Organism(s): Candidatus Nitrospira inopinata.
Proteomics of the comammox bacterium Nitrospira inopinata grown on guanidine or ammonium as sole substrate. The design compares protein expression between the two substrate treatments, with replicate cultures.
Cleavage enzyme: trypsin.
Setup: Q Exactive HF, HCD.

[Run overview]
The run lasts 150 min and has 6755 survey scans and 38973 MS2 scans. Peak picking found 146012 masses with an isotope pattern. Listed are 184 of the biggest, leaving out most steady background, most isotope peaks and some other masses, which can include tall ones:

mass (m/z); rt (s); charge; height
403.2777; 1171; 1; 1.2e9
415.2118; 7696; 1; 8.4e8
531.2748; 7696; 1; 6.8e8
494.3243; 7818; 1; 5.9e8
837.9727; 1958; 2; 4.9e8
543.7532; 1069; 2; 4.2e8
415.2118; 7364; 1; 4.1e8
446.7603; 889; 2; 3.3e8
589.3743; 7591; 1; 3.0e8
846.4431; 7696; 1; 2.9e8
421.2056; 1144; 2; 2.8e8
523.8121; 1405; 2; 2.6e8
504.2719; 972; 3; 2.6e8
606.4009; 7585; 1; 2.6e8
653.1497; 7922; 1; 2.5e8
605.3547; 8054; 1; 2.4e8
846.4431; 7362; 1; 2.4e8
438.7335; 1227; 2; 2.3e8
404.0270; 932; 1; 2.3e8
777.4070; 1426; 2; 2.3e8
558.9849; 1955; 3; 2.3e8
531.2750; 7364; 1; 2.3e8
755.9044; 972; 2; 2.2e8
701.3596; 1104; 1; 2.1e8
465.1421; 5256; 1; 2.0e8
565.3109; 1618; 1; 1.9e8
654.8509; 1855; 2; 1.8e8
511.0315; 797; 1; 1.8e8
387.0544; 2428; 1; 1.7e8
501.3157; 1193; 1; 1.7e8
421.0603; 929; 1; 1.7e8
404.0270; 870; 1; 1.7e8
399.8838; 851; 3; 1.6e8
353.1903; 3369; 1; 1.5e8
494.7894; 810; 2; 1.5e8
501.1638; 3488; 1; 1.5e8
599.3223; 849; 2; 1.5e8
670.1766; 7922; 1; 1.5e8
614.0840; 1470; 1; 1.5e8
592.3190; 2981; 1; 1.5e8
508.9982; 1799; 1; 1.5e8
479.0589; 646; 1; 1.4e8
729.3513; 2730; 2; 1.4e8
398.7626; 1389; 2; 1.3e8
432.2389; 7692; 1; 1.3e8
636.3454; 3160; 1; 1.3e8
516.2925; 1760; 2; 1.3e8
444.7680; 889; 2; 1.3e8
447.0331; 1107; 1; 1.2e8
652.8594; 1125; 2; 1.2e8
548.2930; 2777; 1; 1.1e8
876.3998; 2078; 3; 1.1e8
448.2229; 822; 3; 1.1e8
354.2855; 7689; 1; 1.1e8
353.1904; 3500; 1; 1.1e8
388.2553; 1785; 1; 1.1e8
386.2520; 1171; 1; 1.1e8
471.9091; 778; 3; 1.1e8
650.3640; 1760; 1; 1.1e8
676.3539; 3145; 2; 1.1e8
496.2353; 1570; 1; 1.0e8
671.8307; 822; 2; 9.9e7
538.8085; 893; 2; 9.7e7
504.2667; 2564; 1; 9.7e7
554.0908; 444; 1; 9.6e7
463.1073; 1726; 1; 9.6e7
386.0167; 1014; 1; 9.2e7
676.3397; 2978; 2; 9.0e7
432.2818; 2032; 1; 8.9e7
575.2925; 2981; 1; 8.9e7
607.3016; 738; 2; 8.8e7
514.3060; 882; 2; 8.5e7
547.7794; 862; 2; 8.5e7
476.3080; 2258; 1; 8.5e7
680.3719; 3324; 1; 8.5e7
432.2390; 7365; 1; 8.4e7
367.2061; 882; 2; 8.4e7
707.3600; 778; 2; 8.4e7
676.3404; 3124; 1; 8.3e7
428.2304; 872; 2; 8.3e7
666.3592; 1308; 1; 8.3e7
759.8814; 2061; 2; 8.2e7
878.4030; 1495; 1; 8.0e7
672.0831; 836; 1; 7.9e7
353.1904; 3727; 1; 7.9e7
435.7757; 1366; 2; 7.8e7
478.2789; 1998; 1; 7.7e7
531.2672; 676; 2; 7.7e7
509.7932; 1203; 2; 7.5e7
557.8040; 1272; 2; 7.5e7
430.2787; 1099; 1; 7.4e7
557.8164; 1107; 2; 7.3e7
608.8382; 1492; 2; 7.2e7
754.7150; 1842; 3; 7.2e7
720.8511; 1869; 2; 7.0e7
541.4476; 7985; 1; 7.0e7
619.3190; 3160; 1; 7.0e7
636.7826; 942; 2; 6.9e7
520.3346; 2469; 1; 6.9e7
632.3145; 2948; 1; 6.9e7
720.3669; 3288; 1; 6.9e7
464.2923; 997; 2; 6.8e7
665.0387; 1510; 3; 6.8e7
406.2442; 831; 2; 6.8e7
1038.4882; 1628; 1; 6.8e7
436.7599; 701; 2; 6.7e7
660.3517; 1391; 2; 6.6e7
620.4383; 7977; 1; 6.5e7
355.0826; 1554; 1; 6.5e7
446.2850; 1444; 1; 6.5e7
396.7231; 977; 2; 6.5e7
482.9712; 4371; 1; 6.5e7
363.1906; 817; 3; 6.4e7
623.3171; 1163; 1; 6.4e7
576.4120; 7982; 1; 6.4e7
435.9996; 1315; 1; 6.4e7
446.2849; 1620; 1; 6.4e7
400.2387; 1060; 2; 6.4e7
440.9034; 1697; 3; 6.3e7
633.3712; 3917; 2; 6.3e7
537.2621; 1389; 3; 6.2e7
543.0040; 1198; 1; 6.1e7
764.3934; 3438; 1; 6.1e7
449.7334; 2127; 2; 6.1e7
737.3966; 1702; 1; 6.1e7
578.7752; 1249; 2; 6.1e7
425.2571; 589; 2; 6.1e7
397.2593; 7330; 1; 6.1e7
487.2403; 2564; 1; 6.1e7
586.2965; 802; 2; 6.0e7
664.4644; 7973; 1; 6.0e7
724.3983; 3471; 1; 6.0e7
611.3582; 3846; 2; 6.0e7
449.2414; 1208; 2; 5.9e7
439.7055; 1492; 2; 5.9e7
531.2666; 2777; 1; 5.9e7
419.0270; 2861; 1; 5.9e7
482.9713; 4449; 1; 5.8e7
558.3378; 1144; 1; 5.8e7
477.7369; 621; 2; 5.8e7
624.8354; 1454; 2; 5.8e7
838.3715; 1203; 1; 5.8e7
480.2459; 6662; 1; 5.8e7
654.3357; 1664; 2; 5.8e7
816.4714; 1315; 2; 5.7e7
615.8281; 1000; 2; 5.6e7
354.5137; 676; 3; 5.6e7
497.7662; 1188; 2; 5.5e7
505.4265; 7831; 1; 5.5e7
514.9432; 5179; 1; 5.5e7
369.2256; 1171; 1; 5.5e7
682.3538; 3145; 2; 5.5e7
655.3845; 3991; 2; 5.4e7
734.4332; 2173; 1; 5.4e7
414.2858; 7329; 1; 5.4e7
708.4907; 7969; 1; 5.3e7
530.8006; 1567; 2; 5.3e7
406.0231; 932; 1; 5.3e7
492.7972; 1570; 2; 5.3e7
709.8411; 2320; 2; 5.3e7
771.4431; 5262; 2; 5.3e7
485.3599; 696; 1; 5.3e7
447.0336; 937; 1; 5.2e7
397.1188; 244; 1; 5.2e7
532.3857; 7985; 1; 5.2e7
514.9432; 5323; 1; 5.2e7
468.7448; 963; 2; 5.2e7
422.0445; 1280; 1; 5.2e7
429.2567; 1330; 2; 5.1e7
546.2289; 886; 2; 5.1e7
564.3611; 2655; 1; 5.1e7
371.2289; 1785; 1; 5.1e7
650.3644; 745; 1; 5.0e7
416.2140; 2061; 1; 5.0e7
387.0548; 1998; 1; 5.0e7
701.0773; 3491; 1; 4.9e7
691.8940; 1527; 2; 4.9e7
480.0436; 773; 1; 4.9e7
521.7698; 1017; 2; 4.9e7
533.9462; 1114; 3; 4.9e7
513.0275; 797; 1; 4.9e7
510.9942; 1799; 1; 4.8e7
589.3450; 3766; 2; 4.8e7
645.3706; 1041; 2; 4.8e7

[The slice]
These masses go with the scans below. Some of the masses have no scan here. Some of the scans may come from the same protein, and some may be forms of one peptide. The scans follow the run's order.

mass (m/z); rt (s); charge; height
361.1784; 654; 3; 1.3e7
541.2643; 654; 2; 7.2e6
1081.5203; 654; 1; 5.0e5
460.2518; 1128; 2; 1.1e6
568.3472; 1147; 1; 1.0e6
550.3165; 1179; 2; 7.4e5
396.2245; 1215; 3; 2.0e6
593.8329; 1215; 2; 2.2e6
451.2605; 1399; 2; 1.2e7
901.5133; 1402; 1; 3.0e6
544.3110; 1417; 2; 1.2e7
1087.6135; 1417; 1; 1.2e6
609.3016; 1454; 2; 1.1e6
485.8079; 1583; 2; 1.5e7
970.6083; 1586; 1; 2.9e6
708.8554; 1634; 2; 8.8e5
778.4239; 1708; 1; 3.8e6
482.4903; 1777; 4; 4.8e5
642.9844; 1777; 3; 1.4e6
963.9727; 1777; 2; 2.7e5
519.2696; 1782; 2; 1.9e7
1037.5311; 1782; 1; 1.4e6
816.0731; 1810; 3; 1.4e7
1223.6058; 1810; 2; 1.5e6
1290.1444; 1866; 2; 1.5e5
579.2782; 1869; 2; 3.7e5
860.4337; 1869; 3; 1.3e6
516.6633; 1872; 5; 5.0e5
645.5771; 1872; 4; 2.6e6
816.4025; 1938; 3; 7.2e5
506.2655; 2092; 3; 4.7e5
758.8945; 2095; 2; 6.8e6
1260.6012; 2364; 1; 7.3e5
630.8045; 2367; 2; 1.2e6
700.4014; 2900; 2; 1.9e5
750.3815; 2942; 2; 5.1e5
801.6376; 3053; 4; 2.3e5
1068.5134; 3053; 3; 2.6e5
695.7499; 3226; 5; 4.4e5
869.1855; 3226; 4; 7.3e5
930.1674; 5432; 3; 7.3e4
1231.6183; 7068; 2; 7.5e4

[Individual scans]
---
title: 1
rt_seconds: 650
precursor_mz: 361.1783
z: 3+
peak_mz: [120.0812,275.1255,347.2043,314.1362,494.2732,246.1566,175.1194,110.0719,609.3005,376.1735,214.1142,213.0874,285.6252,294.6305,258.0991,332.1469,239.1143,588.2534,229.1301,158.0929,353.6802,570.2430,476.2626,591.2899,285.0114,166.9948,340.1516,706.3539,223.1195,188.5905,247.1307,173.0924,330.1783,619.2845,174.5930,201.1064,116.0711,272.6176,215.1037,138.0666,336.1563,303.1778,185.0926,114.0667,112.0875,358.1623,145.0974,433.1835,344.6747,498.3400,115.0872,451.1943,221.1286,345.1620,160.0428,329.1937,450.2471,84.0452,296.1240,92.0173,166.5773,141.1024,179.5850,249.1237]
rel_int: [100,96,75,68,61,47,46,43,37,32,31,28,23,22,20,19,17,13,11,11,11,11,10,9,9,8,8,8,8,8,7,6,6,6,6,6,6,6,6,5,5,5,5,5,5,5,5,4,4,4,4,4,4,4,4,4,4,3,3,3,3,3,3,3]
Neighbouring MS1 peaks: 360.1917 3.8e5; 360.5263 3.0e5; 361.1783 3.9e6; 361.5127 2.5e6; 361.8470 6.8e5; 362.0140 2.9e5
Peptide candidates:
1. HHTPDFTAR: very strong
Protein: Serine protease (NITINOP_1488, A0A0S4KRT8, Candidatus Nitrospira)
Identified fragments:
imm H	110.0719
imm R-17	112.0875
imm F	120.0812
b2(2+)	138.0666
internal-TA-28	145.0974
y1-17	158.0929
internal-TA	173.0924
y1	175.1194
b3-18(2+)	179.5850
internal-PD-28	185.0926
b3(2+)	188.5905
internal-PD	213.0874
internal-FT-28	221.1286
y2-17	229.1301
internal-HT	239.1143
y2	246.1566
a2	247.1307
internal-FT	249.1237
b2	275.1255
b5-18(2+)	285.6252
b5(2+)	294.6305
internal-TPD-18	296.1240
internal-TPD	314.1362
y3-18	329.1937
y3-17	330.1783
y6-18(2+)	344.6747
y3	347.2043
y6(2+)	353.6802
b3-18	358.1623
b3	376.1735
internal-HTPD	451.1943
y4-18	476.2626
y4	494.2732
b5-18	570.2430
b5	588.2534
y5-18	591.2899
y5	609.3005
y6	706.3539

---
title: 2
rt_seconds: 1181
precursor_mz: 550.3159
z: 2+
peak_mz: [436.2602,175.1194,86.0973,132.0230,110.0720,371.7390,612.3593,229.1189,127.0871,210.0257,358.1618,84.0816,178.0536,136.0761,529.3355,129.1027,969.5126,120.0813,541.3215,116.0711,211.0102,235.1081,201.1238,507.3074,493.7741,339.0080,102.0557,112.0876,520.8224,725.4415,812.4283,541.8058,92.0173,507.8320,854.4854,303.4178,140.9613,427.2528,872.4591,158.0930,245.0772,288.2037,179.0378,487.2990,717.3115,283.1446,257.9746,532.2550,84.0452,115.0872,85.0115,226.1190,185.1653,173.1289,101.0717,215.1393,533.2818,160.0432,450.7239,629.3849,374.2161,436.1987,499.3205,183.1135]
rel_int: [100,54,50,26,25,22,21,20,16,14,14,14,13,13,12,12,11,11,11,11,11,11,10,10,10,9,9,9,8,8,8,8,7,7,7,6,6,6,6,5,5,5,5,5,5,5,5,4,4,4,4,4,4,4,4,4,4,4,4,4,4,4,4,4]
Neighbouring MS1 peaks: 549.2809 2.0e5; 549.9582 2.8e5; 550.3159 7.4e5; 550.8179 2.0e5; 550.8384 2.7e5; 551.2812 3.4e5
Peptide candidates:
1. LDELANRLR: very strong
Protein: Serine protease (NITINOP_1488, A0A0S4KRT8, Candidatus Nitrospira)
Identified fragments:
imm E-18	84.0452
imm L/I	86.0973
imm E	102.0557
imm R-17	112.0876
y1-17	158.0930
y1	175.1194
a2	201.1238
b2	229.1189
internal-DE	245.0772
y2	288.2037
b3	358.1618
y6(2+)	371.7390
y7-18(2+)	427.2528
y7(2+)	436.2602
y8(2+)	493.7741
y4-17	541.3215
prec-17(2+)	541.8058
y5-17	612.3593
y5	629.3849
y6-17	725.4415
b7	812.4283
y7-17	854.4854
y8-17	969.5126

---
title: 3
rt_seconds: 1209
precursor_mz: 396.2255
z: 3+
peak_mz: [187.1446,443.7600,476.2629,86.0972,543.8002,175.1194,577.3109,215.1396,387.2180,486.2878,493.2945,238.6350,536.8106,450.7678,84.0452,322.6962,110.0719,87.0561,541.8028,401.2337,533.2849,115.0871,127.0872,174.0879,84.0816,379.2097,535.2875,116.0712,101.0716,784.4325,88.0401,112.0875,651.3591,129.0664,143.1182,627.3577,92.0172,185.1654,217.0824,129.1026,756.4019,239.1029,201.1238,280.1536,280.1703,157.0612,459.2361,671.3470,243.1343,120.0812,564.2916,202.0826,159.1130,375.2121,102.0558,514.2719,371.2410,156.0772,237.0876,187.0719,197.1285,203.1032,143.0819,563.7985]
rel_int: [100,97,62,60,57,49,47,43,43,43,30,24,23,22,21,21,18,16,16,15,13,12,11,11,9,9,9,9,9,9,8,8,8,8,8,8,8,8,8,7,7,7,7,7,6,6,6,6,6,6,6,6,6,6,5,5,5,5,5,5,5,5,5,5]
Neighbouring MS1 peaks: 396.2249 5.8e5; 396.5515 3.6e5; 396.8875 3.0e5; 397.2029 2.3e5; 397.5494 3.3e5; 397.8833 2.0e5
Peptide candidates:
1. NSVIELARER: very strong
Protein: Branched-chain-amino-acid aminotransferase (ilvE, A0A0S4KZS2, Candidatus Nitrospira)
Identified fragments:
imm E-18	84.0452
imm L/I	86.0972
a1	87.0561
imm E	102.0558
imm R-17	112.0875
a2	174.0879
y1	175.1194
b2	202.0826
y5(2+)	322.6962
y6(2+)	387.2180
y7(2+)	443.7600
y8(2+)	493.2945
y4-17	514.2719
y9(2+)	536.8106
y5-17	627.3577
y6-17	756.4019

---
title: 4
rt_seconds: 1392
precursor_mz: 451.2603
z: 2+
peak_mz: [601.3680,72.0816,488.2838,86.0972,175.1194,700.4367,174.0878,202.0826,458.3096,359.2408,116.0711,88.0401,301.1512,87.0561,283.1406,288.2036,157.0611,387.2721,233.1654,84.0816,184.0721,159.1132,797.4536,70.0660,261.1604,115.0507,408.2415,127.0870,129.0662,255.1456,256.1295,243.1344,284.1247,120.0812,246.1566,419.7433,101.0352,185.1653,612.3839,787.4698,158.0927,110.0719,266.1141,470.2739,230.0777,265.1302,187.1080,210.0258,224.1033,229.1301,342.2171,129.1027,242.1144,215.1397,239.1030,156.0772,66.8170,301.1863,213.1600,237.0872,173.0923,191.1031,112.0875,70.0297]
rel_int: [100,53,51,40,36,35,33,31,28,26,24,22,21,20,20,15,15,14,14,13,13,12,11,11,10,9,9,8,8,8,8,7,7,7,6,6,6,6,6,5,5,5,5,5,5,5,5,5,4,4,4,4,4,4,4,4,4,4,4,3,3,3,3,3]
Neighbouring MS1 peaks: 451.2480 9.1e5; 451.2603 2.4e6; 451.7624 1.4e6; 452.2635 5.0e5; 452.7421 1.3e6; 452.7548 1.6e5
Against scan 3, the neutral mass is about 285.15 Da lighter. Recurring here: that scan's b2 and y1. Moved by the same mass, divided by the ion's charge: that scan's y7(2+) to 301.1863 (y5(2+) here).
Peptide candidates:
1. NSVIELAR: very strong
Protein: Branched-chain-amino-acid aminotransferase (ilvE, A0A0S4KZS2, Candidatus Nitrospira)
Identified fragments:
imm V	72.0816
imm L/I	86.0972
a1	87.0561
imm R-17	112.0875
y1-17	158.0927
internal-SV-28	159.1132
a2	174.0878
y1	175.1194
b2-18	184.0721
internal-VI-28	185.1653
internal-SV	187.1080
b2	202.0826
internal-VI	213.1600
internal-IE-28	215.1397
y2-17	229.1301
internal-IE	243.1344
y2	246.1566
b3-18	283.1406
b3-17	284.1247
b3	301.1512
y5(2+)	301.1863
y3-17	342.2171
y3	359.2408
y4-18	470.2739
y4	488.2838
y5	601.3680
y6	700.4367
y7	787.4698

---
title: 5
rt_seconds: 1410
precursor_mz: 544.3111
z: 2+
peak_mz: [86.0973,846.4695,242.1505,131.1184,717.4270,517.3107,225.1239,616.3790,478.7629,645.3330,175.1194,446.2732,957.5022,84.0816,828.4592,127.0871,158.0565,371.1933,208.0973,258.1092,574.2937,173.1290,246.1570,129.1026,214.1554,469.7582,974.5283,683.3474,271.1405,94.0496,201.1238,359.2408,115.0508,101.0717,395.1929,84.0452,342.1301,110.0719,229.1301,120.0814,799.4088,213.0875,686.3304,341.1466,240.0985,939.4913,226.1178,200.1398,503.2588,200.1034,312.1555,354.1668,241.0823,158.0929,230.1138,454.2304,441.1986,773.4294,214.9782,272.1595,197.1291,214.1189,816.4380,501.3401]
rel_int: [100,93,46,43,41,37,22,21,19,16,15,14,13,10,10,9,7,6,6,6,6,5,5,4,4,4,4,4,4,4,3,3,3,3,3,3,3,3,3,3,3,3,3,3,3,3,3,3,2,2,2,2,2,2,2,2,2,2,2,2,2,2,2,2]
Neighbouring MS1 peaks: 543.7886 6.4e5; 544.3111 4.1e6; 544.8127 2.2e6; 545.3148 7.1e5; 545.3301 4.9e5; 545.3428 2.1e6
Peptide candidates:
1. LQETVASLAR: very strong
Protein: Serine protease (NITINOP_1488, A0A0S4KRT8, Candidatus Nitrospira)
Identified fragments:
imm E-18	84.0452
imm L/I	86.0973
imm Q	101.0717
y1-17	158.0929
internal-TV-28	173.1290
y1	175.1194
internal-TV	201.1238
a2	214.1554
b2-17	225.1239
y2-17	229.1301
internal-QE-28	230.1138
internal-QE-18	240.0985
b2	242.1505
y2	246.1570
internal-QE	258.1092
internal-TVA	272.1595
b3-17	354.1668
y3	359.2408
b3	371.1933
y4	446.2732
b4-18	454.2304
y9-18(2+)	478.7629
y5	517.3107
y6	616.3790
y7	717.4270
y8-18	828.4592
y8	846.4695
y9-17	957.5022
y9	974.5283

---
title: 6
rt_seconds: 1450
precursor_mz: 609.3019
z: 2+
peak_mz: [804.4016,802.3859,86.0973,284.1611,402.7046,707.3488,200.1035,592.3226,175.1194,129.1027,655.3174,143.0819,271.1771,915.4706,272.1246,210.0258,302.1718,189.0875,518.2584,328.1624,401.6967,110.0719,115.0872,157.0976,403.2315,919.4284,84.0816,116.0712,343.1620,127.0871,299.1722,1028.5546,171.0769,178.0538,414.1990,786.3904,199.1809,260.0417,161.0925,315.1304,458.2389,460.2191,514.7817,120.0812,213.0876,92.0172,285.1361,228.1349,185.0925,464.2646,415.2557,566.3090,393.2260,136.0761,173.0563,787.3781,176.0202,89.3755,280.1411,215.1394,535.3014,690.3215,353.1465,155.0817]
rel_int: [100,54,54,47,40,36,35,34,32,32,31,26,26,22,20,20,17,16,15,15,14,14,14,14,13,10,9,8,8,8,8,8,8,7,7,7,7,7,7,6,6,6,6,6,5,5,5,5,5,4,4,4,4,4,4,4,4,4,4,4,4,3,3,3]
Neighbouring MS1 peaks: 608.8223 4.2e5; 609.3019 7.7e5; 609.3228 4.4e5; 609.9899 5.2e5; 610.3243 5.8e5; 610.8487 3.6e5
Peptide candidates:
1. AAGVDPDGAAAFR: very strong
Protein: Uncharacterized protein (NITINOP_1704, A0A0S4KQN8, Candidatus Nitrospira)
Identified fragments:
a2	115.0872
imm F	120.0812
b2	143.0819
y1	175.1194
b3	200.1035
internal-AGV	228.1349
a4	271.1771
internal-GVD	272.1246
b4	299.1722
internal-DGAA	315.1304
internal-AGVD	343.1620
y3	393.2260
y8(2+)	402.7046
b5	414.1990
y9(2+)	460.2191
y4	464.2646
y5	535.3014
y6	592.3226
y7-17	690.3215
y7	707.3488
y8-18	786.3904
y8-17	787.3781
y8	804.4016
y9	919.4284

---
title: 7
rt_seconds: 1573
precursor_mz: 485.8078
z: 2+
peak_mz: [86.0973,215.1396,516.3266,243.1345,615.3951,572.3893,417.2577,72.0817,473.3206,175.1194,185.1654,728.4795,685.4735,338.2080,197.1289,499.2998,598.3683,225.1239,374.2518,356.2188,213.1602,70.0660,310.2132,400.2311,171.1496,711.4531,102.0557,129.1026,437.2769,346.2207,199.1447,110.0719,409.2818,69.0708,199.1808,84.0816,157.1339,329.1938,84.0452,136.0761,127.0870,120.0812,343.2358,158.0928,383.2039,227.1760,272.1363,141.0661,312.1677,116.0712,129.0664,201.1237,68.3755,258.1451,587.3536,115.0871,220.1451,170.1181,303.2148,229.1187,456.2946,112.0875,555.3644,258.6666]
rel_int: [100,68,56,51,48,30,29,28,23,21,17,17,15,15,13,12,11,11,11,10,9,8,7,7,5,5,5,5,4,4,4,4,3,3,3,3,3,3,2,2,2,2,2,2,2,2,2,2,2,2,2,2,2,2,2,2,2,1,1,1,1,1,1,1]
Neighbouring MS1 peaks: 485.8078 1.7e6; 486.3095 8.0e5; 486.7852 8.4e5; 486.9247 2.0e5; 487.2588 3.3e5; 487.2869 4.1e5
Peptide candidates:
1. ELIVVAK(carb)R: strong
Protein: Serine protease (NITINOP_1488, A0A0S4KRT8, Candidatus Nitrospira)
Identified fragments:
imm V	72.0817
imm E-18	84.0452
imm L/I	86.0973
a1	102.0557
imm R-17	112.0875
y1-17	158.0928
internal-VV-28	171.1496
y1	175.1194
internal-IV-28	185.1654
internal-VV	199.1447
internal-LI-28	199.1808
internal-IV	213.1602
a2	215.1396
b2-18	225.1239
internal-LI	227.1760
b2	243.1345
y4(2+)	258.6666
y2-17	329.1938
b3-18	338.2080
y2	346.2207
b3	356.2188
y3-17	400.2311
y3	417.2577
b4-18	437.2769
y4-17	499.2998
y4	516.3266
y5-17	598.3683
y5	615.3951
y6-17	711.4531
y6	728.4795

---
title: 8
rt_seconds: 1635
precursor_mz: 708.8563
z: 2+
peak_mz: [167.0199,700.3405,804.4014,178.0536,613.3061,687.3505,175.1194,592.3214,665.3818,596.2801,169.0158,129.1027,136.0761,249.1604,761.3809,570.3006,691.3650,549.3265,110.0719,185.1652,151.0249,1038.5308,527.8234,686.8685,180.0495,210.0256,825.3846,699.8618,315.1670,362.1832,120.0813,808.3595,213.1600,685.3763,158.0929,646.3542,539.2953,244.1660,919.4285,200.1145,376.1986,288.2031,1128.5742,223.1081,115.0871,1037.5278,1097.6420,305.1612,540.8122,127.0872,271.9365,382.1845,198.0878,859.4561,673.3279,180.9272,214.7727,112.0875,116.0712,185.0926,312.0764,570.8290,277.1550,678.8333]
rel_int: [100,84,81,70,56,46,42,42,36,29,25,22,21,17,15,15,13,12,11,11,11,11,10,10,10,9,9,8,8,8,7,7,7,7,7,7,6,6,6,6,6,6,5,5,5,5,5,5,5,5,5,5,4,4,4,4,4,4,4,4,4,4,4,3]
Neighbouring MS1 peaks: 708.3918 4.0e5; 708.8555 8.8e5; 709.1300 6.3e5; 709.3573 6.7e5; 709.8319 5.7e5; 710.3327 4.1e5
Peptide candidates:
1. (carb)-RAAGVDPDGAAAFR: weak
Protein: Uncharacterized protein (NITINOP_1704, A0A0S4KQN8, Candidatus Nitrospira), if the peptide is right
Identified fragments:
imm R-17	112.0875
imm F	120.0813
y1-17	158.0929
y1	175.1194
b1	200.1145
y2-17	305.1612
y3-17	376.1986
b4-17	382.1845
y6	592.3214
b6-17	596.2801
b6	613.3061
prec-17(2+)	700.3405
y8	804.4014
b8-17	808.3595
b8	825.3846
y9	919.4285

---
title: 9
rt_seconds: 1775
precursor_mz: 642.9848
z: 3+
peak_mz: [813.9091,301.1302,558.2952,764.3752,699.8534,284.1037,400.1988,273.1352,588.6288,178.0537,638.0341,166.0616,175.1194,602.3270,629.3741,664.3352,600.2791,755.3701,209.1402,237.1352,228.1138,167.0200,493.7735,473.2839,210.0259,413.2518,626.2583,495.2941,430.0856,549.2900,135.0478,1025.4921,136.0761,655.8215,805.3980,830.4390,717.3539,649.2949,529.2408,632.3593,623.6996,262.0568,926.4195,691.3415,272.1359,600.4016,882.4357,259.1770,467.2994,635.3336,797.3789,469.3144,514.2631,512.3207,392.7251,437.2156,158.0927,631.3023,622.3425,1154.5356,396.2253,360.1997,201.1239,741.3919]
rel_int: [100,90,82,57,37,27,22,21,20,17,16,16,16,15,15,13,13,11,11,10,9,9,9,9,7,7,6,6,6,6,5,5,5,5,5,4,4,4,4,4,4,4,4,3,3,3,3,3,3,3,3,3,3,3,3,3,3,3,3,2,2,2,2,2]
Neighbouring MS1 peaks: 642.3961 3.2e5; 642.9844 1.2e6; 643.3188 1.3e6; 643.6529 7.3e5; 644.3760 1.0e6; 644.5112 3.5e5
Peptide candidates:
1. YHVEAPDERLDELANR: very strong
Protein: Serine protease (NITINOP_1488, A0A0S4KRT8, Candidatus Nitrospira)
Identified fragments:
imm Y	136.0761
y1-17	158.0927
y1	175.1194
internal-HV-28	209.1402
internal-HV	237.1352
y2-17	272.1359
a2	273.1352
b2	301.1302
y3	360.1997
b3	400.1988
internal-HVEA	437.2156
y4	473.2839
y8(2+)	493.7735
internal-DERL	514.2631
b4	529.2408
y9-18(2+)	549.2900
y9(2+)	558.2952
y15(3+)	588.6288
b5	600.2791
y5	602.3270
y11-17(2+)	655.8215
y11(2+)	664.3352
y12-17(2+)	691.3415
y12(2+)	699.8534
y6	717.3539
y13-18(2+)	755.3701
y13(2+)	764.3752
y14-17(2+)	805.3980
y14(2+)	813.9091
y7	830.4390
y15(2+)	882.4357

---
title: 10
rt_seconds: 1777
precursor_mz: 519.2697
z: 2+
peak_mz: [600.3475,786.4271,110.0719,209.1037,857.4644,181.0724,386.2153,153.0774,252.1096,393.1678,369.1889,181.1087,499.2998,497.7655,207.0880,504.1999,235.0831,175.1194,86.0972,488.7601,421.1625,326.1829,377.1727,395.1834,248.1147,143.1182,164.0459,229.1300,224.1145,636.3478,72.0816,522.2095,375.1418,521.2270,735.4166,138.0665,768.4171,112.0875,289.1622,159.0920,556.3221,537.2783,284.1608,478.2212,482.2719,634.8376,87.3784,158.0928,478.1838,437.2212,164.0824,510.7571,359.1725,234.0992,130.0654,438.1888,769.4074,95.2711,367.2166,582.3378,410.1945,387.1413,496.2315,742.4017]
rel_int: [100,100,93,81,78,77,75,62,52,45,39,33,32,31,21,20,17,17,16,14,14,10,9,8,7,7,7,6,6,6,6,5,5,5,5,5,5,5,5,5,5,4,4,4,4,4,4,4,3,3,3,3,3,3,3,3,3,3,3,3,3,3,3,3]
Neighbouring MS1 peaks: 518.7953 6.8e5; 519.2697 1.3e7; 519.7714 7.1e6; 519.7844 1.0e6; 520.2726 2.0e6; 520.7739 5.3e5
Peptide candidates:
1. (carb)-HAWTLPGGR: strong
Protein: Serine protease (NITINOP_1488, A0A0S4KRT8, Candidatus Nitrospira)
Identified fragments:
imm L/I	86.0972
imm H	110.0719
imm R-17	112.0875
a1	153.0774
y1-17	158.0928
imm W	159.0920
y1	175.1194
b1	181.0724
a2	224.1145
b2-18	234.0992
b2	252.1096
y3	289.1622
internal-AWT	359.1725
y4-17	369.1889
y4	386.2153
a3	410.1945
b3	438.1888
y5-17	482.2719
y5	499.2998
prec-17(2+)	510.7571
b4-18	521.2270
y6-18	582.3378
y6	600.3475
y7-18	768.4171
y7-17	769.4074
y7	786.4271
y8	857.4644

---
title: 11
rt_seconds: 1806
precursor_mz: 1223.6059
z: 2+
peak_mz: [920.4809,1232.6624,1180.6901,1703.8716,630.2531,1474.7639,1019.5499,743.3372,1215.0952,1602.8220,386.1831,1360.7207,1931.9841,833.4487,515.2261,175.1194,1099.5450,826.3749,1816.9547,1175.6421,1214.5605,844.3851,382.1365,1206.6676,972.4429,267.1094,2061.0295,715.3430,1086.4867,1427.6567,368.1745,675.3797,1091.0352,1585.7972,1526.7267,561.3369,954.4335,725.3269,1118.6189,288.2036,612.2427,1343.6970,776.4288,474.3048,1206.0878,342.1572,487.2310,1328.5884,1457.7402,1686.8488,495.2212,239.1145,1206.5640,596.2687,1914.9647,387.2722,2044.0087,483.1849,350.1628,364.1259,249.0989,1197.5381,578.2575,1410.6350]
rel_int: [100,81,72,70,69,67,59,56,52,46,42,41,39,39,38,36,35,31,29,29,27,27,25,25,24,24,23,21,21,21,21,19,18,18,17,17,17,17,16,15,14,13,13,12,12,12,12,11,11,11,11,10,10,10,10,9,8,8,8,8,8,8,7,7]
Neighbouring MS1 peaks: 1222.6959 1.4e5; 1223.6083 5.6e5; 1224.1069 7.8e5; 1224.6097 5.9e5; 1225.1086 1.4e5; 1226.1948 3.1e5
Peptide candidates:
1. FTHEDLTQNQGGVVSGTNSSVLR: very strong
Protein: Serine protease (NITINOP_1488, A0A0S4KRT8, Candidatus Nitrospira)
Identified fragments:
y1	175.1194
internal-TH	239.1145
internal-HE-18	249.0989
internal-HE	267.1094
y2	288.2036
internal-HED-18	364.1259
b3-18	368.1745
internal-HED	382.1365
b3	386.1831
y3	387.2722
y4	474.3048
internal-THED	483.1849
a4	487.2310
internal-HEDL	495.2212
b4	515.2261
y5	561.3369
b5-18	612.2427
b5	630.2531
y6	675.3797
a6	715.3430
b6-18	725.3269
b6	743.3372
y7	776.4288
b7-18	826.3749
y8	833.4487
b7	844.3851
y9	920.4809
b8-18	954.4335
b8	972.4429
y10	1019.5499
b9	1086.4867
y21-17(2+)	1091.0352
y21(2+)	1099.5450
y11	1118.6189
y12	1175.6421
prec-17(2+)	1215.0952
y13	1232.6624
b12	1328.5884
y14-17	1343.6970
y14	1360.7207
b13-17	1410.6350
b13	1427.6567
y15-17	1457.7402
y15	1474.7639
b14	1526.7267
y16-17	1585.7972
y16	1602.8220
y17-17	1686.8488
y17	1703.8716
y18	1816.9547
y19-17	1914.9647
y19	1931.9841
y20-17	2044.0087
y20	2061.0295

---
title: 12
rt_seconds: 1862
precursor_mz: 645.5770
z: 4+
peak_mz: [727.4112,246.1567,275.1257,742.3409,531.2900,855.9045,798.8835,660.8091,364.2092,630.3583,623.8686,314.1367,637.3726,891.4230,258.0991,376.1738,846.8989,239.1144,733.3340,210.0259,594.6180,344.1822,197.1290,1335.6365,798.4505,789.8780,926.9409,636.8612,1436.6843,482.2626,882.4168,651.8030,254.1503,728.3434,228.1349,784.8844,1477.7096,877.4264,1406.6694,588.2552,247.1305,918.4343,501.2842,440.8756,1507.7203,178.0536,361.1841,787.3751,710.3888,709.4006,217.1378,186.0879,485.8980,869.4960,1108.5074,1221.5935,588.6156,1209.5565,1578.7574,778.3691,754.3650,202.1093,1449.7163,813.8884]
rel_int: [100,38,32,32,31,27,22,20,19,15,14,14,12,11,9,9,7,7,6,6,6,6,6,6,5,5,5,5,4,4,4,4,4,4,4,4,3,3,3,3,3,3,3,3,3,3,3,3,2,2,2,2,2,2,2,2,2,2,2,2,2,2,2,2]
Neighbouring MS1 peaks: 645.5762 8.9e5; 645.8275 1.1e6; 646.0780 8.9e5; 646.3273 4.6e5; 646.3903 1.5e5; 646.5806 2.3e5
Against scan 1, this peptide measures about 1497.77 Da heavier. Recurring here: that scan's b2, b3, b5 and y2.
Peptide candidates:
1. HHTPDFTARQEYLNAAPVGIDAR: very strong
Protein: Serine protease (NITINOP_1488, A0A0S4KRT8, Candidatus Nitrospira)
Identified fragments:
internal-NA	186.0879
internal-PV	197.1290
internal-LN	228.1349
internal-HT	239.1144
y2	246.1567
a2	247.1305
internal-PVG	254.1503
b2	275.1257
internal-TPD	314.1367
y3	361.1841
y7(2+)	364.2092
b3	376.1738
b11(3+)	440.8756
internal-PVGID	482.2626
y5	531.2900
b5	588.2552
b15(3+)	594.6180
y6	630.3583
b11-18(2+)	651.8030
b11(2+)	660.8091
y7-18	709.4006
y7-17	710.3888
y7	727.4112
b12-18(2+)	733.3340
b12(2+)	742.3409
b13-18(2+)	789.8780
y8	798.4505
b13(2+)	798.8835
b14-18(2+)	846.8989
b14(2+)	855.9045
b15-18(2+)	882.4168
b15(2+)	891.4230
b16-17(2+)	918.4343
b16(2+)	926.9409
b13-18	1578.7574

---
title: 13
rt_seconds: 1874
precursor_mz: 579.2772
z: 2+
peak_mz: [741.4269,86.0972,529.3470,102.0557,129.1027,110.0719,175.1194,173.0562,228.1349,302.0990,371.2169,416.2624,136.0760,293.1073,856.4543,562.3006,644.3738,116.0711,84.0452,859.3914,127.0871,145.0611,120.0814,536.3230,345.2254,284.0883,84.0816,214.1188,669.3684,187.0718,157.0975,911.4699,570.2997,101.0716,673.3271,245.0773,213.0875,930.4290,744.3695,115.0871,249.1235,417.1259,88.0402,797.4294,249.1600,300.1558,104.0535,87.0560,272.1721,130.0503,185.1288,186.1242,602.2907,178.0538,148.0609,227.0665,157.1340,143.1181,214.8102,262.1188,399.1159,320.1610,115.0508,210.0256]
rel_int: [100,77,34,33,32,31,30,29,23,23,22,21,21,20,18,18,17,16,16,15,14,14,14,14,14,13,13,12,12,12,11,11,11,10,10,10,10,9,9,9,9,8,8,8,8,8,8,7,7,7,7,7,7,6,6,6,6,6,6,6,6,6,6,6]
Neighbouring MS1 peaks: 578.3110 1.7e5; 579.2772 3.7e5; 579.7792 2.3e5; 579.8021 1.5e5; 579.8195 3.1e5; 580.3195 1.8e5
Peptide candidates:
1. DGEDPDLAGLR: very strong
Protein: Transposase (NITINOP_0151, A0A0S4KL90, Candidatus Nitrospira)
Identified fragments:
imm E-18	84.0452
imm L/I	86.0972
a1	88.0402
imm E	102.0557
a2	145.0611
internal-LA-28	157.1340
b2	173.0562
y1	175.1194
internal-LA	185.1288
internal-GE	187.0718
internal-DP	213.0875
internal-ED-18	227.0665
internal-ED	245.0773
b3-18	284.0883
internal-DLA	300.1558
b3	302.0990
y3	345.2254
y7(2+)	371.2169
b4-18	399.1159
y4	416.2624
b4	417.1259
y5	529.3470
y6	644.3738
y7	741.4269
y8	856.4543

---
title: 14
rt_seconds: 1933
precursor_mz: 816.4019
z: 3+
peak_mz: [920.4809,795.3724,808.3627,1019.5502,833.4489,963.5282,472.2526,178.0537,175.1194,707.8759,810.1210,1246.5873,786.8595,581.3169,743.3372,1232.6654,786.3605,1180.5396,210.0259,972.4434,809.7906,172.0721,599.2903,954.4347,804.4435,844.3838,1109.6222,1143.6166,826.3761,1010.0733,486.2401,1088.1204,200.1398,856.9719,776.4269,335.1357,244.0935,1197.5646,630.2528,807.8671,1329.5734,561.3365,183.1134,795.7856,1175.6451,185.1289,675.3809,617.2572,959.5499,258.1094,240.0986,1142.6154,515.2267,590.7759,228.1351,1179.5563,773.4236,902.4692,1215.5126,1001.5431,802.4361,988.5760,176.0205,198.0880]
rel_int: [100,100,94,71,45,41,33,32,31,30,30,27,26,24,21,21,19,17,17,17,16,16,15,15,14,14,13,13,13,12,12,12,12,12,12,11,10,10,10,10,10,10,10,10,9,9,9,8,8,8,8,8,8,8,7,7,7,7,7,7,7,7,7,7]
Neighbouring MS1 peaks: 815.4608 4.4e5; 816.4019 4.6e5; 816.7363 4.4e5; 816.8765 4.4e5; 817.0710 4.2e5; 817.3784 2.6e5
Against scan 11, the neutral mass is about 0.99 Da heavier. The peaks in common include scan 11's y5, y6, y7, y8, y9, y10, y12 and y13. Shifted by that mass: scan 11's b12 to 1329.5734.
Peptide candidates:
1. FTHEDLTQN(deam)QGGVVSGTNSSVLR: strong
Protein: Serine protease (NITINOP_1488, A0A0S4KRT8, Candidatus Nitrospira)
Identified fragments:
y1	175.1194
b4	515.2267
y5	561.3365
b5	630.2528
y6	675.3809
b6	743.3372
y7	776.4269
b15(2+)	807.8671
b7-18	826.3761
y8	833.4489
b7	844.3838
y9-18	902.4692
y9	920.4809
b8-18	954.4347
b8	972.4434
y10-18	1001.5431
y10	1019.5502
y12	1175.6451
y13	1232.6654
b12	1329.5734

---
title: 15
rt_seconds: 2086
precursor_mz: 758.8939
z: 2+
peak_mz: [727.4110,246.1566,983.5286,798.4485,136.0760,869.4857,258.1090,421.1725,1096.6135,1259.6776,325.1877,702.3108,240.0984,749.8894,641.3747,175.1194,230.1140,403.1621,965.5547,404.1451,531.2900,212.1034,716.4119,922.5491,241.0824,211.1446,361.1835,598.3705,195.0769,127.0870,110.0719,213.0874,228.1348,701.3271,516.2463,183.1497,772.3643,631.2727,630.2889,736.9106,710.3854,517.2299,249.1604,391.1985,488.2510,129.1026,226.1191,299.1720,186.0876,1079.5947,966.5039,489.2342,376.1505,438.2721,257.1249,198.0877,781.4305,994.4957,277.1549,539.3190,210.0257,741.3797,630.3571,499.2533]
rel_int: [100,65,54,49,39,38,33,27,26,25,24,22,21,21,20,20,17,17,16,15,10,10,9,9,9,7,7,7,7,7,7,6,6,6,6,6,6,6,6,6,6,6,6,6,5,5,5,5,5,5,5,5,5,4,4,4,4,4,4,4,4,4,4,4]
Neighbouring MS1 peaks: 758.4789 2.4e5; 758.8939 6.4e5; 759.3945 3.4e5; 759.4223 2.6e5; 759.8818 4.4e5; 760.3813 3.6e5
Compared with scan 12, the neutral mass is about 1062.51 Da lighter. Recurring here: scan 12's y2, y3, y5, y6, y7 and y8.
Peptide candidates:
1. QEYLNAAPVGIDAR: very strong
Protein: Serine protease (NITINOP_1488, A0A0S4KRT8, Candidatus Nitrospira)
Identified fragments:
imm Y	136.0760
y1	175.1194
internal-NA	186.0876
internal-LN	228.1348
a2	230.1140
b2-18	240.0984
b2-17	241.0824
y2	246.1566
internal-YL-28	249.1604
internal-NAA	257.1249
b2	258.1090
internal-YL	277.1549
internal-LNA	299.1720
internal-APVG	325.1877
y3	361.1835
internal-YLN	391.1985
b3-18	403.1621
b3-17	404.1451
b3	421.1725
b4-18	516.2463
b4-17	517.2299
y5	531.2900
b5-18	630.2889
y6	630.3571
b5-17	631.2727
b6-18	701.3271
b6-17	702.3108
y7-17	710.3854
y7	727.4110
prec-18(2+)	749.8894
b7-18	772.3643
y8	798.4485
y9	869.4857
y10-17	966.5039
y10	983.5286
y11-17	1079.5947
y11	1096.6135
y12	1259.6776

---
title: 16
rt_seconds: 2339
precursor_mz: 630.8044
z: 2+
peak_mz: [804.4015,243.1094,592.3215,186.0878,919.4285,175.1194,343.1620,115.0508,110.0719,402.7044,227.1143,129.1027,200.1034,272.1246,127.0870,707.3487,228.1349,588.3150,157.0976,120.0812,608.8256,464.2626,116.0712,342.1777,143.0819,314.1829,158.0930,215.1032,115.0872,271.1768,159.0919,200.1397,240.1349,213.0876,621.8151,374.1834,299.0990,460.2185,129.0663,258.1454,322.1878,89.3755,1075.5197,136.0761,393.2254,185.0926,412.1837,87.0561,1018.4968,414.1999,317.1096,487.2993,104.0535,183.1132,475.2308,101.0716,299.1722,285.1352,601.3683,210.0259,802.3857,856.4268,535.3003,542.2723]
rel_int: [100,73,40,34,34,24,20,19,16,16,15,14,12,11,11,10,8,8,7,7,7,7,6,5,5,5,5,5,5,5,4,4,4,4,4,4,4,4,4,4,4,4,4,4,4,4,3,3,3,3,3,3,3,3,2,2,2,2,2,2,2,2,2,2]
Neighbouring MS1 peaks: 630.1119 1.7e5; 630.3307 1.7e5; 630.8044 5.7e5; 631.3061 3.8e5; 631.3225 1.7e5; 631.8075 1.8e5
Against scan 6, the neutral mass is about 43.00 Da heavier. The peaks in common include that scan's y4, y5, y6, y7, y8, y8(2+), y9 and y9(2+). Shifted by that mass: that scan's b2 to 186.0878, b3 to 243.1094, b4 to 342.1777.
Peptide candidates:
1. (carb)-AAGVDPDGAAAFR: strong
Protein: Uncharacterized protein (NITINOP_1704, A0A0S4KQN8, Candidatus Nitrospira)
Identified fragments:
a1	87.0561
internal-AG-28	101.0716
b1	115.0508
internal-AA-28	115.0872
imm F	120.0812
internal-AG	129.0663
internal-GV-28	129.1027
internal-AA	143.0819
internal-GV	157.0976
a2	158.0930
y1	175.1194
internal-DP-28	185.0926
b2	186.0878
internal-GAA	200.1034
internal-DP	213.0876
internal-VD	215.1032
internal-AGV	228.1349
b3	243.1094
internal-GVD	272.1246
a4	314.1829
y2	322.1878
b4	342.1777
internal-AGVD	343.1620
y3	393.2254
y8(2+)	402.7044
internal-PDGAA	412.1837
y9(2+)	460.2185
y4	464.2626
y5	535.3003
y6	592.3215
y7	707.3487
y8	804.4015
y9	919.4285
y10	1018.4968
y11	1075.5197

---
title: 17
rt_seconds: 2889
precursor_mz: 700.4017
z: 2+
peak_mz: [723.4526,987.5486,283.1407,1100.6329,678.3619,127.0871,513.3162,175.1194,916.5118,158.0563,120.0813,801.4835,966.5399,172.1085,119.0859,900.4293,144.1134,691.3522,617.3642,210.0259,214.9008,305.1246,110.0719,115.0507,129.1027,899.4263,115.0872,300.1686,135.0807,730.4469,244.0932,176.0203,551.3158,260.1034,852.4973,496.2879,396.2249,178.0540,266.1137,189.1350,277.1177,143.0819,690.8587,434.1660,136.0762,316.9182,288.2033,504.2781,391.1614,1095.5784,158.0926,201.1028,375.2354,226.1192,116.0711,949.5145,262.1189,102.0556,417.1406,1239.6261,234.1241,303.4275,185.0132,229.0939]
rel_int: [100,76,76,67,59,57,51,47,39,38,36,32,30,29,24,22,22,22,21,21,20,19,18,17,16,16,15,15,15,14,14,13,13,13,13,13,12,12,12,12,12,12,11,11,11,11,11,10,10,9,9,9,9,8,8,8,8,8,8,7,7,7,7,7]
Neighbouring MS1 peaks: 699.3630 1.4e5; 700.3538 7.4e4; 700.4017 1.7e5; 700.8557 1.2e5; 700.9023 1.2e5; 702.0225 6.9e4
Peptide candidates:
1. K(carb)QIADAILETVR: weak
2. (carb)-KQIADAILETVR: very weak
Same sequence; the site is what is uncertain.
Protein: Branched-chain-amino-acid aminotransferase (ilvE, A0A0S4KZS2, Candidatus Nitrospira)
Identified fragments (top candidate):
imm E	102.0556
a1	144.1134
y1-17	158.0926
y1	175.1194
b2-17	283.1407
b2	300.1686
y3	375.2354
b3-17	396.2249
y4	504.2781
y5	617.3642
y6	730.4469
y7	801.4835
y8	916.5118
y9	987.5486
y10	1100.6329

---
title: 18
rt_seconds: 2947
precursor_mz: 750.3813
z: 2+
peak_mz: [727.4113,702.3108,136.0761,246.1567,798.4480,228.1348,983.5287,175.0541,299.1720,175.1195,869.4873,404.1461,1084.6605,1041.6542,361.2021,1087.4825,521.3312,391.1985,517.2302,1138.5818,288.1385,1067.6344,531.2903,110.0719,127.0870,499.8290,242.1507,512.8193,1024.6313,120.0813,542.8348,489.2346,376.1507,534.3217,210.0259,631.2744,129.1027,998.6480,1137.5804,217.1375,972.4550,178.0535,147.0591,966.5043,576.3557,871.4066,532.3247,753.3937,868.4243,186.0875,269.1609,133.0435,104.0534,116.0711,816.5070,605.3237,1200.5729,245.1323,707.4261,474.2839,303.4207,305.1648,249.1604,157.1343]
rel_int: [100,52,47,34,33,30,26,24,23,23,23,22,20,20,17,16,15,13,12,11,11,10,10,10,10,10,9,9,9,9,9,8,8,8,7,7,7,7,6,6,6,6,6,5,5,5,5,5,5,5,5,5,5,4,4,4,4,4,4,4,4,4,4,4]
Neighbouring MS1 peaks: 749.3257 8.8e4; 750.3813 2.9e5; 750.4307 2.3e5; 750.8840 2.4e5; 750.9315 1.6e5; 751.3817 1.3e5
Compared with scan 15, the neutral mass is about 17.03 Da lighter. Shared peaks include scan 15's y1, y2, y5, y7, y8, y9 and y10. Moved by the same mass: that scan's b3 to 404.1461.
Peptide candidates:
1. (pyro)-QEYLNAAPVGIDAR: very strong
Protein: Serine protease (NITINOP_1488, A0A0S4KRT8, Candidatus Nitrospira)
Identified fragments:
imm Y	136.0761
y1	175.1195
internal-NA	186.0875
internal-LN	228.1348
y2	246.1567
internal-LNA	299.1720
a3	376.1507
internal-YLN	391.1985
b3	404.1461
a4	489.2346
b4	517.2302
y5	531.2903
b5	631.2744
b6	702.3108
y7	727.4113
y8	798.4480
y9	869.4873
y10-17	966.5043
y10	983.5287

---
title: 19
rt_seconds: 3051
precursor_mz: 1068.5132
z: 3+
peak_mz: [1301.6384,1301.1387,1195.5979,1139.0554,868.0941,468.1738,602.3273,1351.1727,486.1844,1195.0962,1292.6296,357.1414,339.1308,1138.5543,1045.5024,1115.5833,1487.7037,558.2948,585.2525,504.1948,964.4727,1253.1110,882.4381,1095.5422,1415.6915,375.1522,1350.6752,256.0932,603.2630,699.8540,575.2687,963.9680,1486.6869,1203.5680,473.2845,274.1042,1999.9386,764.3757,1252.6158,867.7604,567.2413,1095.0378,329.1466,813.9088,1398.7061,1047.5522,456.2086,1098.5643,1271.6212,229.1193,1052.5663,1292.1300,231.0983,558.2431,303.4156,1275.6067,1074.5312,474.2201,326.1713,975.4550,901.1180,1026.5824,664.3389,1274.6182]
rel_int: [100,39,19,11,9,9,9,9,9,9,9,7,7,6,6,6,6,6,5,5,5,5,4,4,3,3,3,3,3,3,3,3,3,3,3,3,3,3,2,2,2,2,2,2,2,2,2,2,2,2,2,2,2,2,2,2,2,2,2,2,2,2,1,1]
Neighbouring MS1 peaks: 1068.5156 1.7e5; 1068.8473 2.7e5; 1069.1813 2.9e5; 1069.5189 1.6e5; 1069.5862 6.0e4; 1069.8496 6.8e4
Relative to scan 9, the neutral mass is about 1276.59 Da heavier. Recurring here: that scan's y4, y5, y9(2+), y11(2+), y12(2+), y13(2+), y14(2+) and y15(2+).
Peptide candidates:
1. ETGSEVPDLSVYYHVEAPDERLDELANR: very strong
Protein: Serine protease (NITINOP_1488, A0A0S4KRT8, Candidatus Nitrospira)
Identified fragments:
b2	231.0983
internal-GSE-18	256.0932
internal-GSE	274.1042
internal-EVP	326.1713
b4-18	357.1414
b4	375.1522
y4	473.2845
b5-18	486.1844
b5	504.1948
y9(2+)	558.2948
a6	575.2687
b6-18	585.2525
y5	602.3273
b6	603.2630
y11(2+)	664.3389
y12(2+)	699.8540
y13(2+)	764.3757
y14(2+)	813.9088
y15(2+)	882.4381
y16(2+)	963.9680
y16(2+) M+1	964.4727
y17(2+)	1045.5024
y18(2+)	1095.0378
y18(2+) M+1	1095.5422
y9-17	1098.5643
y9	1115.5833
y19(2+)	1138.5543
y19(2+) M+1	1139.0554
y20(2+)	1195.0962
y20(2+) M+1	1195.5979
y21(2+)	1252.6158
y21(2+) M+1	1253.1110
y22-18(2+)	1292.1300
y22-17(2+)	1292.6296
y22(2+)	1301.1387
y22(2+) M+1	1301.6384
y23(2+)	1350.6752
y23(2+) M+1	1351.1727
y12	1398.7061

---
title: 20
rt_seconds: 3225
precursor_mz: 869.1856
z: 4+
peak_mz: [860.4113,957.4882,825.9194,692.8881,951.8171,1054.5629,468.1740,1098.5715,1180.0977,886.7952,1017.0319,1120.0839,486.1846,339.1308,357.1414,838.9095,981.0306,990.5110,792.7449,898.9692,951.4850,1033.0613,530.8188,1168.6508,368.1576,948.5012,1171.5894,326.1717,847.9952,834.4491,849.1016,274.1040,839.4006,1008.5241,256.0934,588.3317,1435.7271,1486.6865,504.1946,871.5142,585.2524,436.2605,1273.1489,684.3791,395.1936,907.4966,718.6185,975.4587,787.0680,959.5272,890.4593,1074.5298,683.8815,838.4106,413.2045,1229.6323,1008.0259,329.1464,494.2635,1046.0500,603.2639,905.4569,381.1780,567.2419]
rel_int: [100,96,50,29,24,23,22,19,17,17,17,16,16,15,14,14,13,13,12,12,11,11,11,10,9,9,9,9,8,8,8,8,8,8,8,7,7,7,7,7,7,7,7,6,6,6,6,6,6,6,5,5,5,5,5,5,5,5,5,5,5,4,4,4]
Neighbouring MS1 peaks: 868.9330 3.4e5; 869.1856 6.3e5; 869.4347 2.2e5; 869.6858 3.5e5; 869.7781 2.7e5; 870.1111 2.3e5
Peptide candidates:
1. ETGSEVPDLSVYYHVEAPDERLDELANRLR isolated at M+1: strong
Protein: Serine protease (NITINOP_1488, A0A0S4KRT8, Candidatus Nitrospira)
Identified fragments:
internal-GSE-18	256.0934
internal-GSE	274.1040
internal-EVP	326.1717
b4-18	357.1414
internal-SEVP	413.2045
y7(2+)	436.2605
b5-18	486.1846
b5	504.1946
b6-18	585.2524
b6	603.2639
y11-18(2+)	683.8815
y11-17(2+)	684.3791
y11(2+)	692.8881
y19(3+)	787.0680
y14(2+)	834.4491
y21(3+)	849.1016
y7	871.5142
y22(3+)	886.7952
y15-17(2+)	890.4593
y15(2+)	898.9692
y16(2+)	948.5012
y24(3+)	957.4882
y25(3+)	990.5110
y17-18(2+)	1008.0259
y17-17(2+)	1008.5241
y17(2+)	1017.0319
y18(2+)	1098.5715
y19-17(2+)	1171.5894
y19(2+)	1180.0977
y20(2+)	1229.6323
y21(2+)	1273.1489
y24(2+)	1435.7271

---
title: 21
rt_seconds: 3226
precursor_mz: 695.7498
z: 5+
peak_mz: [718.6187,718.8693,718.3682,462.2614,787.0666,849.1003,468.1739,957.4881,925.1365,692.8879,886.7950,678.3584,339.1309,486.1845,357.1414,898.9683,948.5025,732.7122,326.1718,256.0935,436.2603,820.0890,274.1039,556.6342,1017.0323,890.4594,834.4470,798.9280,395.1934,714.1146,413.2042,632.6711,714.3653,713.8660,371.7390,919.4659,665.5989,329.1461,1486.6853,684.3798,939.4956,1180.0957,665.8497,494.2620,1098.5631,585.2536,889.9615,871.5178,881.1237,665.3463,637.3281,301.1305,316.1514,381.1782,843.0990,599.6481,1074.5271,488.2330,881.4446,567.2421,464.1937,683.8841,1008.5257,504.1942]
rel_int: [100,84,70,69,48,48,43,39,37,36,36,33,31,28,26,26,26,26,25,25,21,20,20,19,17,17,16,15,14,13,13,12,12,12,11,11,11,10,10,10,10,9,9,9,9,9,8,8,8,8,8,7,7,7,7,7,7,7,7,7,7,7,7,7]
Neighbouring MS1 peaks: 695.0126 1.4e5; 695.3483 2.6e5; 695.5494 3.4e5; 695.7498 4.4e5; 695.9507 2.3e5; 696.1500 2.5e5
Peptide candidates:
1. ETGSEVPDLSVYYHVEAPDERLDELANRLR isolated at M+2: very strong
Protein: Serine protease (NITINOP_1488, A0A0S4KRT8, Candidatus Nitrospira)
Identified fragments:
internal-GSE-18	256.0935
internal-GSE	274.1039
internal-YH	301.1305
internal-SEV	316.1514
internal-EVP	326.1718
b4-18	357.1414
y6(2+)	371.7390
internal-SEVP	413.2042
y7(2+)	436.2603
y11(3+)	462.2614
internal-YYH	464.1937
b5-18	486.1845
b5	504.1942
y14(3+)	556.6342
b6-18	585.2536
y15(3+)	599.6481
y16(3+)	632.6711
y17(3+)	678.3584
y11-18(2+)	683.8841
y11-17(2+)	684.3798
y11(2+)	692.8879
y18(3+)	732.7122
y19(3+)	787.0666
y13(2+)	798.9280
y20(3+)	820.0890
y14(2+)	834.4470
y21(3+)	849.1003
y7	871.5178
y22(3+)	886.7950
y15-18(2+)	889.9615
y15-17(2+)	890.4594
y15(2+)	898.9683
y23(3+)	925.1365
y16-18(2+)	939.4956
y16(2+)	948.5025
y24(3+)	957.4881
y17-17(2+)	1008.5257
y17(2+)	1017.0323
y18(2+)	1098.5631
y19(2+)	1180.0957

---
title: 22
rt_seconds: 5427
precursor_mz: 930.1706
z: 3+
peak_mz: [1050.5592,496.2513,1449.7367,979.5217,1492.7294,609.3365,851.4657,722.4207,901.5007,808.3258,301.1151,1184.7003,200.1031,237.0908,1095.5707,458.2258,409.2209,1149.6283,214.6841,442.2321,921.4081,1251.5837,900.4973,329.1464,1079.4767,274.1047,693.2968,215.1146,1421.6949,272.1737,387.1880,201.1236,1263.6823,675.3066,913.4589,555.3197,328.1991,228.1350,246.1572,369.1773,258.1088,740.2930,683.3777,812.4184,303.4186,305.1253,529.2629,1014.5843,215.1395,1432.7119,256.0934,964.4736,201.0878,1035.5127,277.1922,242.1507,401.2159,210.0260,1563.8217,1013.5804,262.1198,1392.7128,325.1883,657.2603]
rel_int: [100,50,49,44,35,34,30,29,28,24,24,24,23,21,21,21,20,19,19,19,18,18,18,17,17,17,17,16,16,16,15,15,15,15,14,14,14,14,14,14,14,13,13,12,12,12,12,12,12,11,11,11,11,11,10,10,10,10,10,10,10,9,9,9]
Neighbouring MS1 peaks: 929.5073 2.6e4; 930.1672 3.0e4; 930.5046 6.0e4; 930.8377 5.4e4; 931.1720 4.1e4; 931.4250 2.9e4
Peptide candidates:
1. LAEQLGAETVTLIGENVAQEILSYAR: very strong
Protein: histidine kinase (kdpD, A0A0S4KPX0, Candidatus Nitrospira)
Identified fragments:
internal-AQ	200.1031
internal-AE	201.0878
internal-TV	201.1236
internal-TL	215.1395
internal-QL	242.1507
y2	246.1572
internal-EQ	258.1088
internal-GEN	301.1151
internal-AEQ	329.1464
y3	409.2209
b4	442.2321
y4	496.2513
b5	555.3197
y5	609.3365
b7	683.3777
y6	722.4207
b8	812.4184
y7	851.4657
b9	913.4589
y8	979.5217
y9	1050.5592
b11-18	1095.5707
y10	1149.6283
y11	1263.6823
y12	1392.7128
y13-17	1432.7119
y13	1449.7367

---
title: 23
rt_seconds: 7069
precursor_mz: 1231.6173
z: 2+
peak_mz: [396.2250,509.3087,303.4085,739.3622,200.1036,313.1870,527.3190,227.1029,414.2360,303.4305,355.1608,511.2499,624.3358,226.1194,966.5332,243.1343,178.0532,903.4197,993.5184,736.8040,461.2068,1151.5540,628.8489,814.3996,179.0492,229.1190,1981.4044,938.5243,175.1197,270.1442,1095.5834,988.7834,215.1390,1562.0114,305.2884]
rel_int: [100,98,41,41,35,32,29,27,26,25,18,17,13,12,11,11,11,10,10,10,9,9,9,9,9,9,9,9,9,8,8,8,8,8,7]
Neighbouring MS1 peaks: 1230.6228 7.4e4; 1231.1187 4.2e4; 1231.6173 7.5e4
Peptide candidates: unidentified

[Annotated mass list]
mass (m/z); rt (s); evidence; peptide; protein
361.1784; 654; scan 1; HHTPDFTAR; Serine protease (A0A0S4KRT8)
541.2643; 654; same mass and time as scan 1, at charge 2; HHTPDFTAR; Serine protease (A0A0S4KRT8)
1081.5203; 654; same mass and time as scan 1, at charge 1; HHTPDFTAR; Serine protease (A0A0S4KRT8)
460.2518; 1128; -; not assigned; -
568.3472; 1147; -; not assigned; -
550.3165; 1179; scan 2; LDELANRLR; Serine protease (A0A0S4KRT8)
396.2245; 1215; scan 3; NSVIELARER; ilvE
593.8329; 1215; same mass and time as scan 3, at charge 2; NSVIELARER; ilvE
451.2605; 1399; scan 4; NSVIELAR; ilvE
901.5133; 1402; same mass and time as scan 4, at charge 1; NSVIELAR; ilvE
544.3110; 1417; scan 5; LQETVASLAR; Serine protease (A0A0S4KRT8)
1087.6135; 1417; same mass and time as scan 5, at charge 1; LQETVASLAR; Serine protease (A0A0S4KRT8)
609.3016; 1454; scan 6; AAGVDPDGAAAFR; Uncharacterized protein (A0A0S4KQN8)
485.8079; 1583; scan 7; ELIVVAK(carb)R; Serine protease (A0A0S4KRT8)
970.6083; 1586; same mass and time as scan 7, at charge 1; ELIVVAK(carb)R; Serine protease (A0A0S4KRT8)
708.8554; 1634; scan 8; (carb)-RAAGVDPDGAAAFR (only a guess); Uncharacterized protein (A0A0S4KQN8), if the peptide is right
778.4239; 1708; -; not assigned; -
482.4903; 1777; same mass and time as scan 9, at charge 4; YHVEAPDERLDELANR; Serine protease (A0A0S4KRT8)
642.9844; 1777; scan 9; YHVEAPDERLDELANR; Serine protease (A0A0S4KRT8)
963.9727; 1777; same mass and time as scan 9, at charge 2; YHVEAPDERLDELANR; Serine protease (A0A0S4KRT8)
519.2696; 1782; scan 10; (carb)-HAWTLPGGR; Serine protease (A0A0S4KRT8)
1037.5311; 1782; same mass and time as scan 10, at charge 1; (carb)-HAWTLPGGR; Serine protease (A0A0S4KRT8)
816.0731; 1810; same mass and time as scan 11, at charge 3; FTHEDLTQNQGGVVSGTNSSVLR; Serine protease (A0A0S4KRT8)
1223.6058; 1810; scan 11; FTHEDLTQNQGGVVSGTNSSVLR; Serine protease (A0A0S4KRT8)
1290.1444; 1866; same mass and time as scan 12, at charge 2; HHTPDFTARQEYLNAAPVGIDAR; Serine protease (A0A0S4KRT8)
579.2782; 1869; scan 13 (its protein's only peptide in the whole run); DGEDPDLAGLR; Transposase (A0A0S4KL90) (rests on one peptide)
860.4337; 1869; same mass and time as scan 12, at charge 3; HHTPDFTARQEYLNAAPVGIDAR; Serine protease (A0A0S4KRT8)
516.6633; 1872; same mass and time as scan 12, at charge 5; HHTPDFTARQEYLNAAPVGIDAR; Serine protease (A0A0S4KRT8)
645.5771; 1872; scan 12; HHTPDFTARQEYLNAAPVGIDAR; Serine protease (A0A0S4KRT8)
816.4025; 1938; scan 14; FTHEDLTQN(deam)QGGVVSGTNSSVLR; Serine protease (A0A0S4KRT8)
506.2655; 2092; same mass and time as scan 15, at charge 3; QEYLNAAPVGIDAR; Serine protease (A0A0S4KRT8)
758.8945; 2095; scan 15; QEYLNAAPVGIDAR; Serine protease (A0A0S4KRT8)
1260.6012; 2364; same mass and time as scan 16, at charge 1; (carb)-AAGVDPDGAAAFR; Uncharacterized protein (A0A0S4KQN8)
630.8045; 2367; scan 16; (carb)-AAGVDPDGAAAFR; Uncharacterized protein (A0A0S4KQN8)
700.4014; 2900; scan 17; K(carb)QIADAILETVR (site uncertain); ilvE
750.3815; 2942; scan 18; (pyro)-QEYLNAAPVGIDAR; Serine protease (A0A0S4KRT8)
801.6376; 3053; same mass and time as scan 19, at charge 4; ETGSEVPDLSVYYHVEAPDERLDELANR; Serine protease (A0A0S4KRT8)
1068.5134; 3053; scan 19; ETGSEVPDLSVYYHVEAPDERLDELANR; Serine protease (A0A0S4KRT8)
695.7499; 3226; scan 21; ETGSEVPDLSVYYHVEAPDERLDELANRLR isolated at M+2; Serine protease (A0A0S4KRT8)
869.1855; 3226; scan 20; ETGSEVPDLSVYYHVEAPDERLDELANRLR isolated at M+1; Serine protease (A0A0S4KRT8)
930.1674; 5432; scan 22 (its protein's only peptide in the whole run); LAEQLGAETVTLIGENVAQEILSYAR; kdpD (rests on one peptide)
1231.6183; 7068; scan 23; not assigned; -

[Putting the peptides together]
- Scans 1, 2, 5, 7, 9, 10, 11, 12, 14, 15, 18, 19, 20 and 21: 11 peptides of Serine protease (NITINOP_1488, A0A0S4KRT8, Candidatus Nitrospira). These scans cover residues 26-33, 77-116, 149-180 and 195-217 of its 611 residues.
- Scans 3, 4 and 17: 3 peptides of Branched-chain-amino-acid aminotransferase (ilvE, A0A0S4KZS2, Candidatus Nitrospira). These scans cover residues 76-87 and 221-230 of its 304 residues.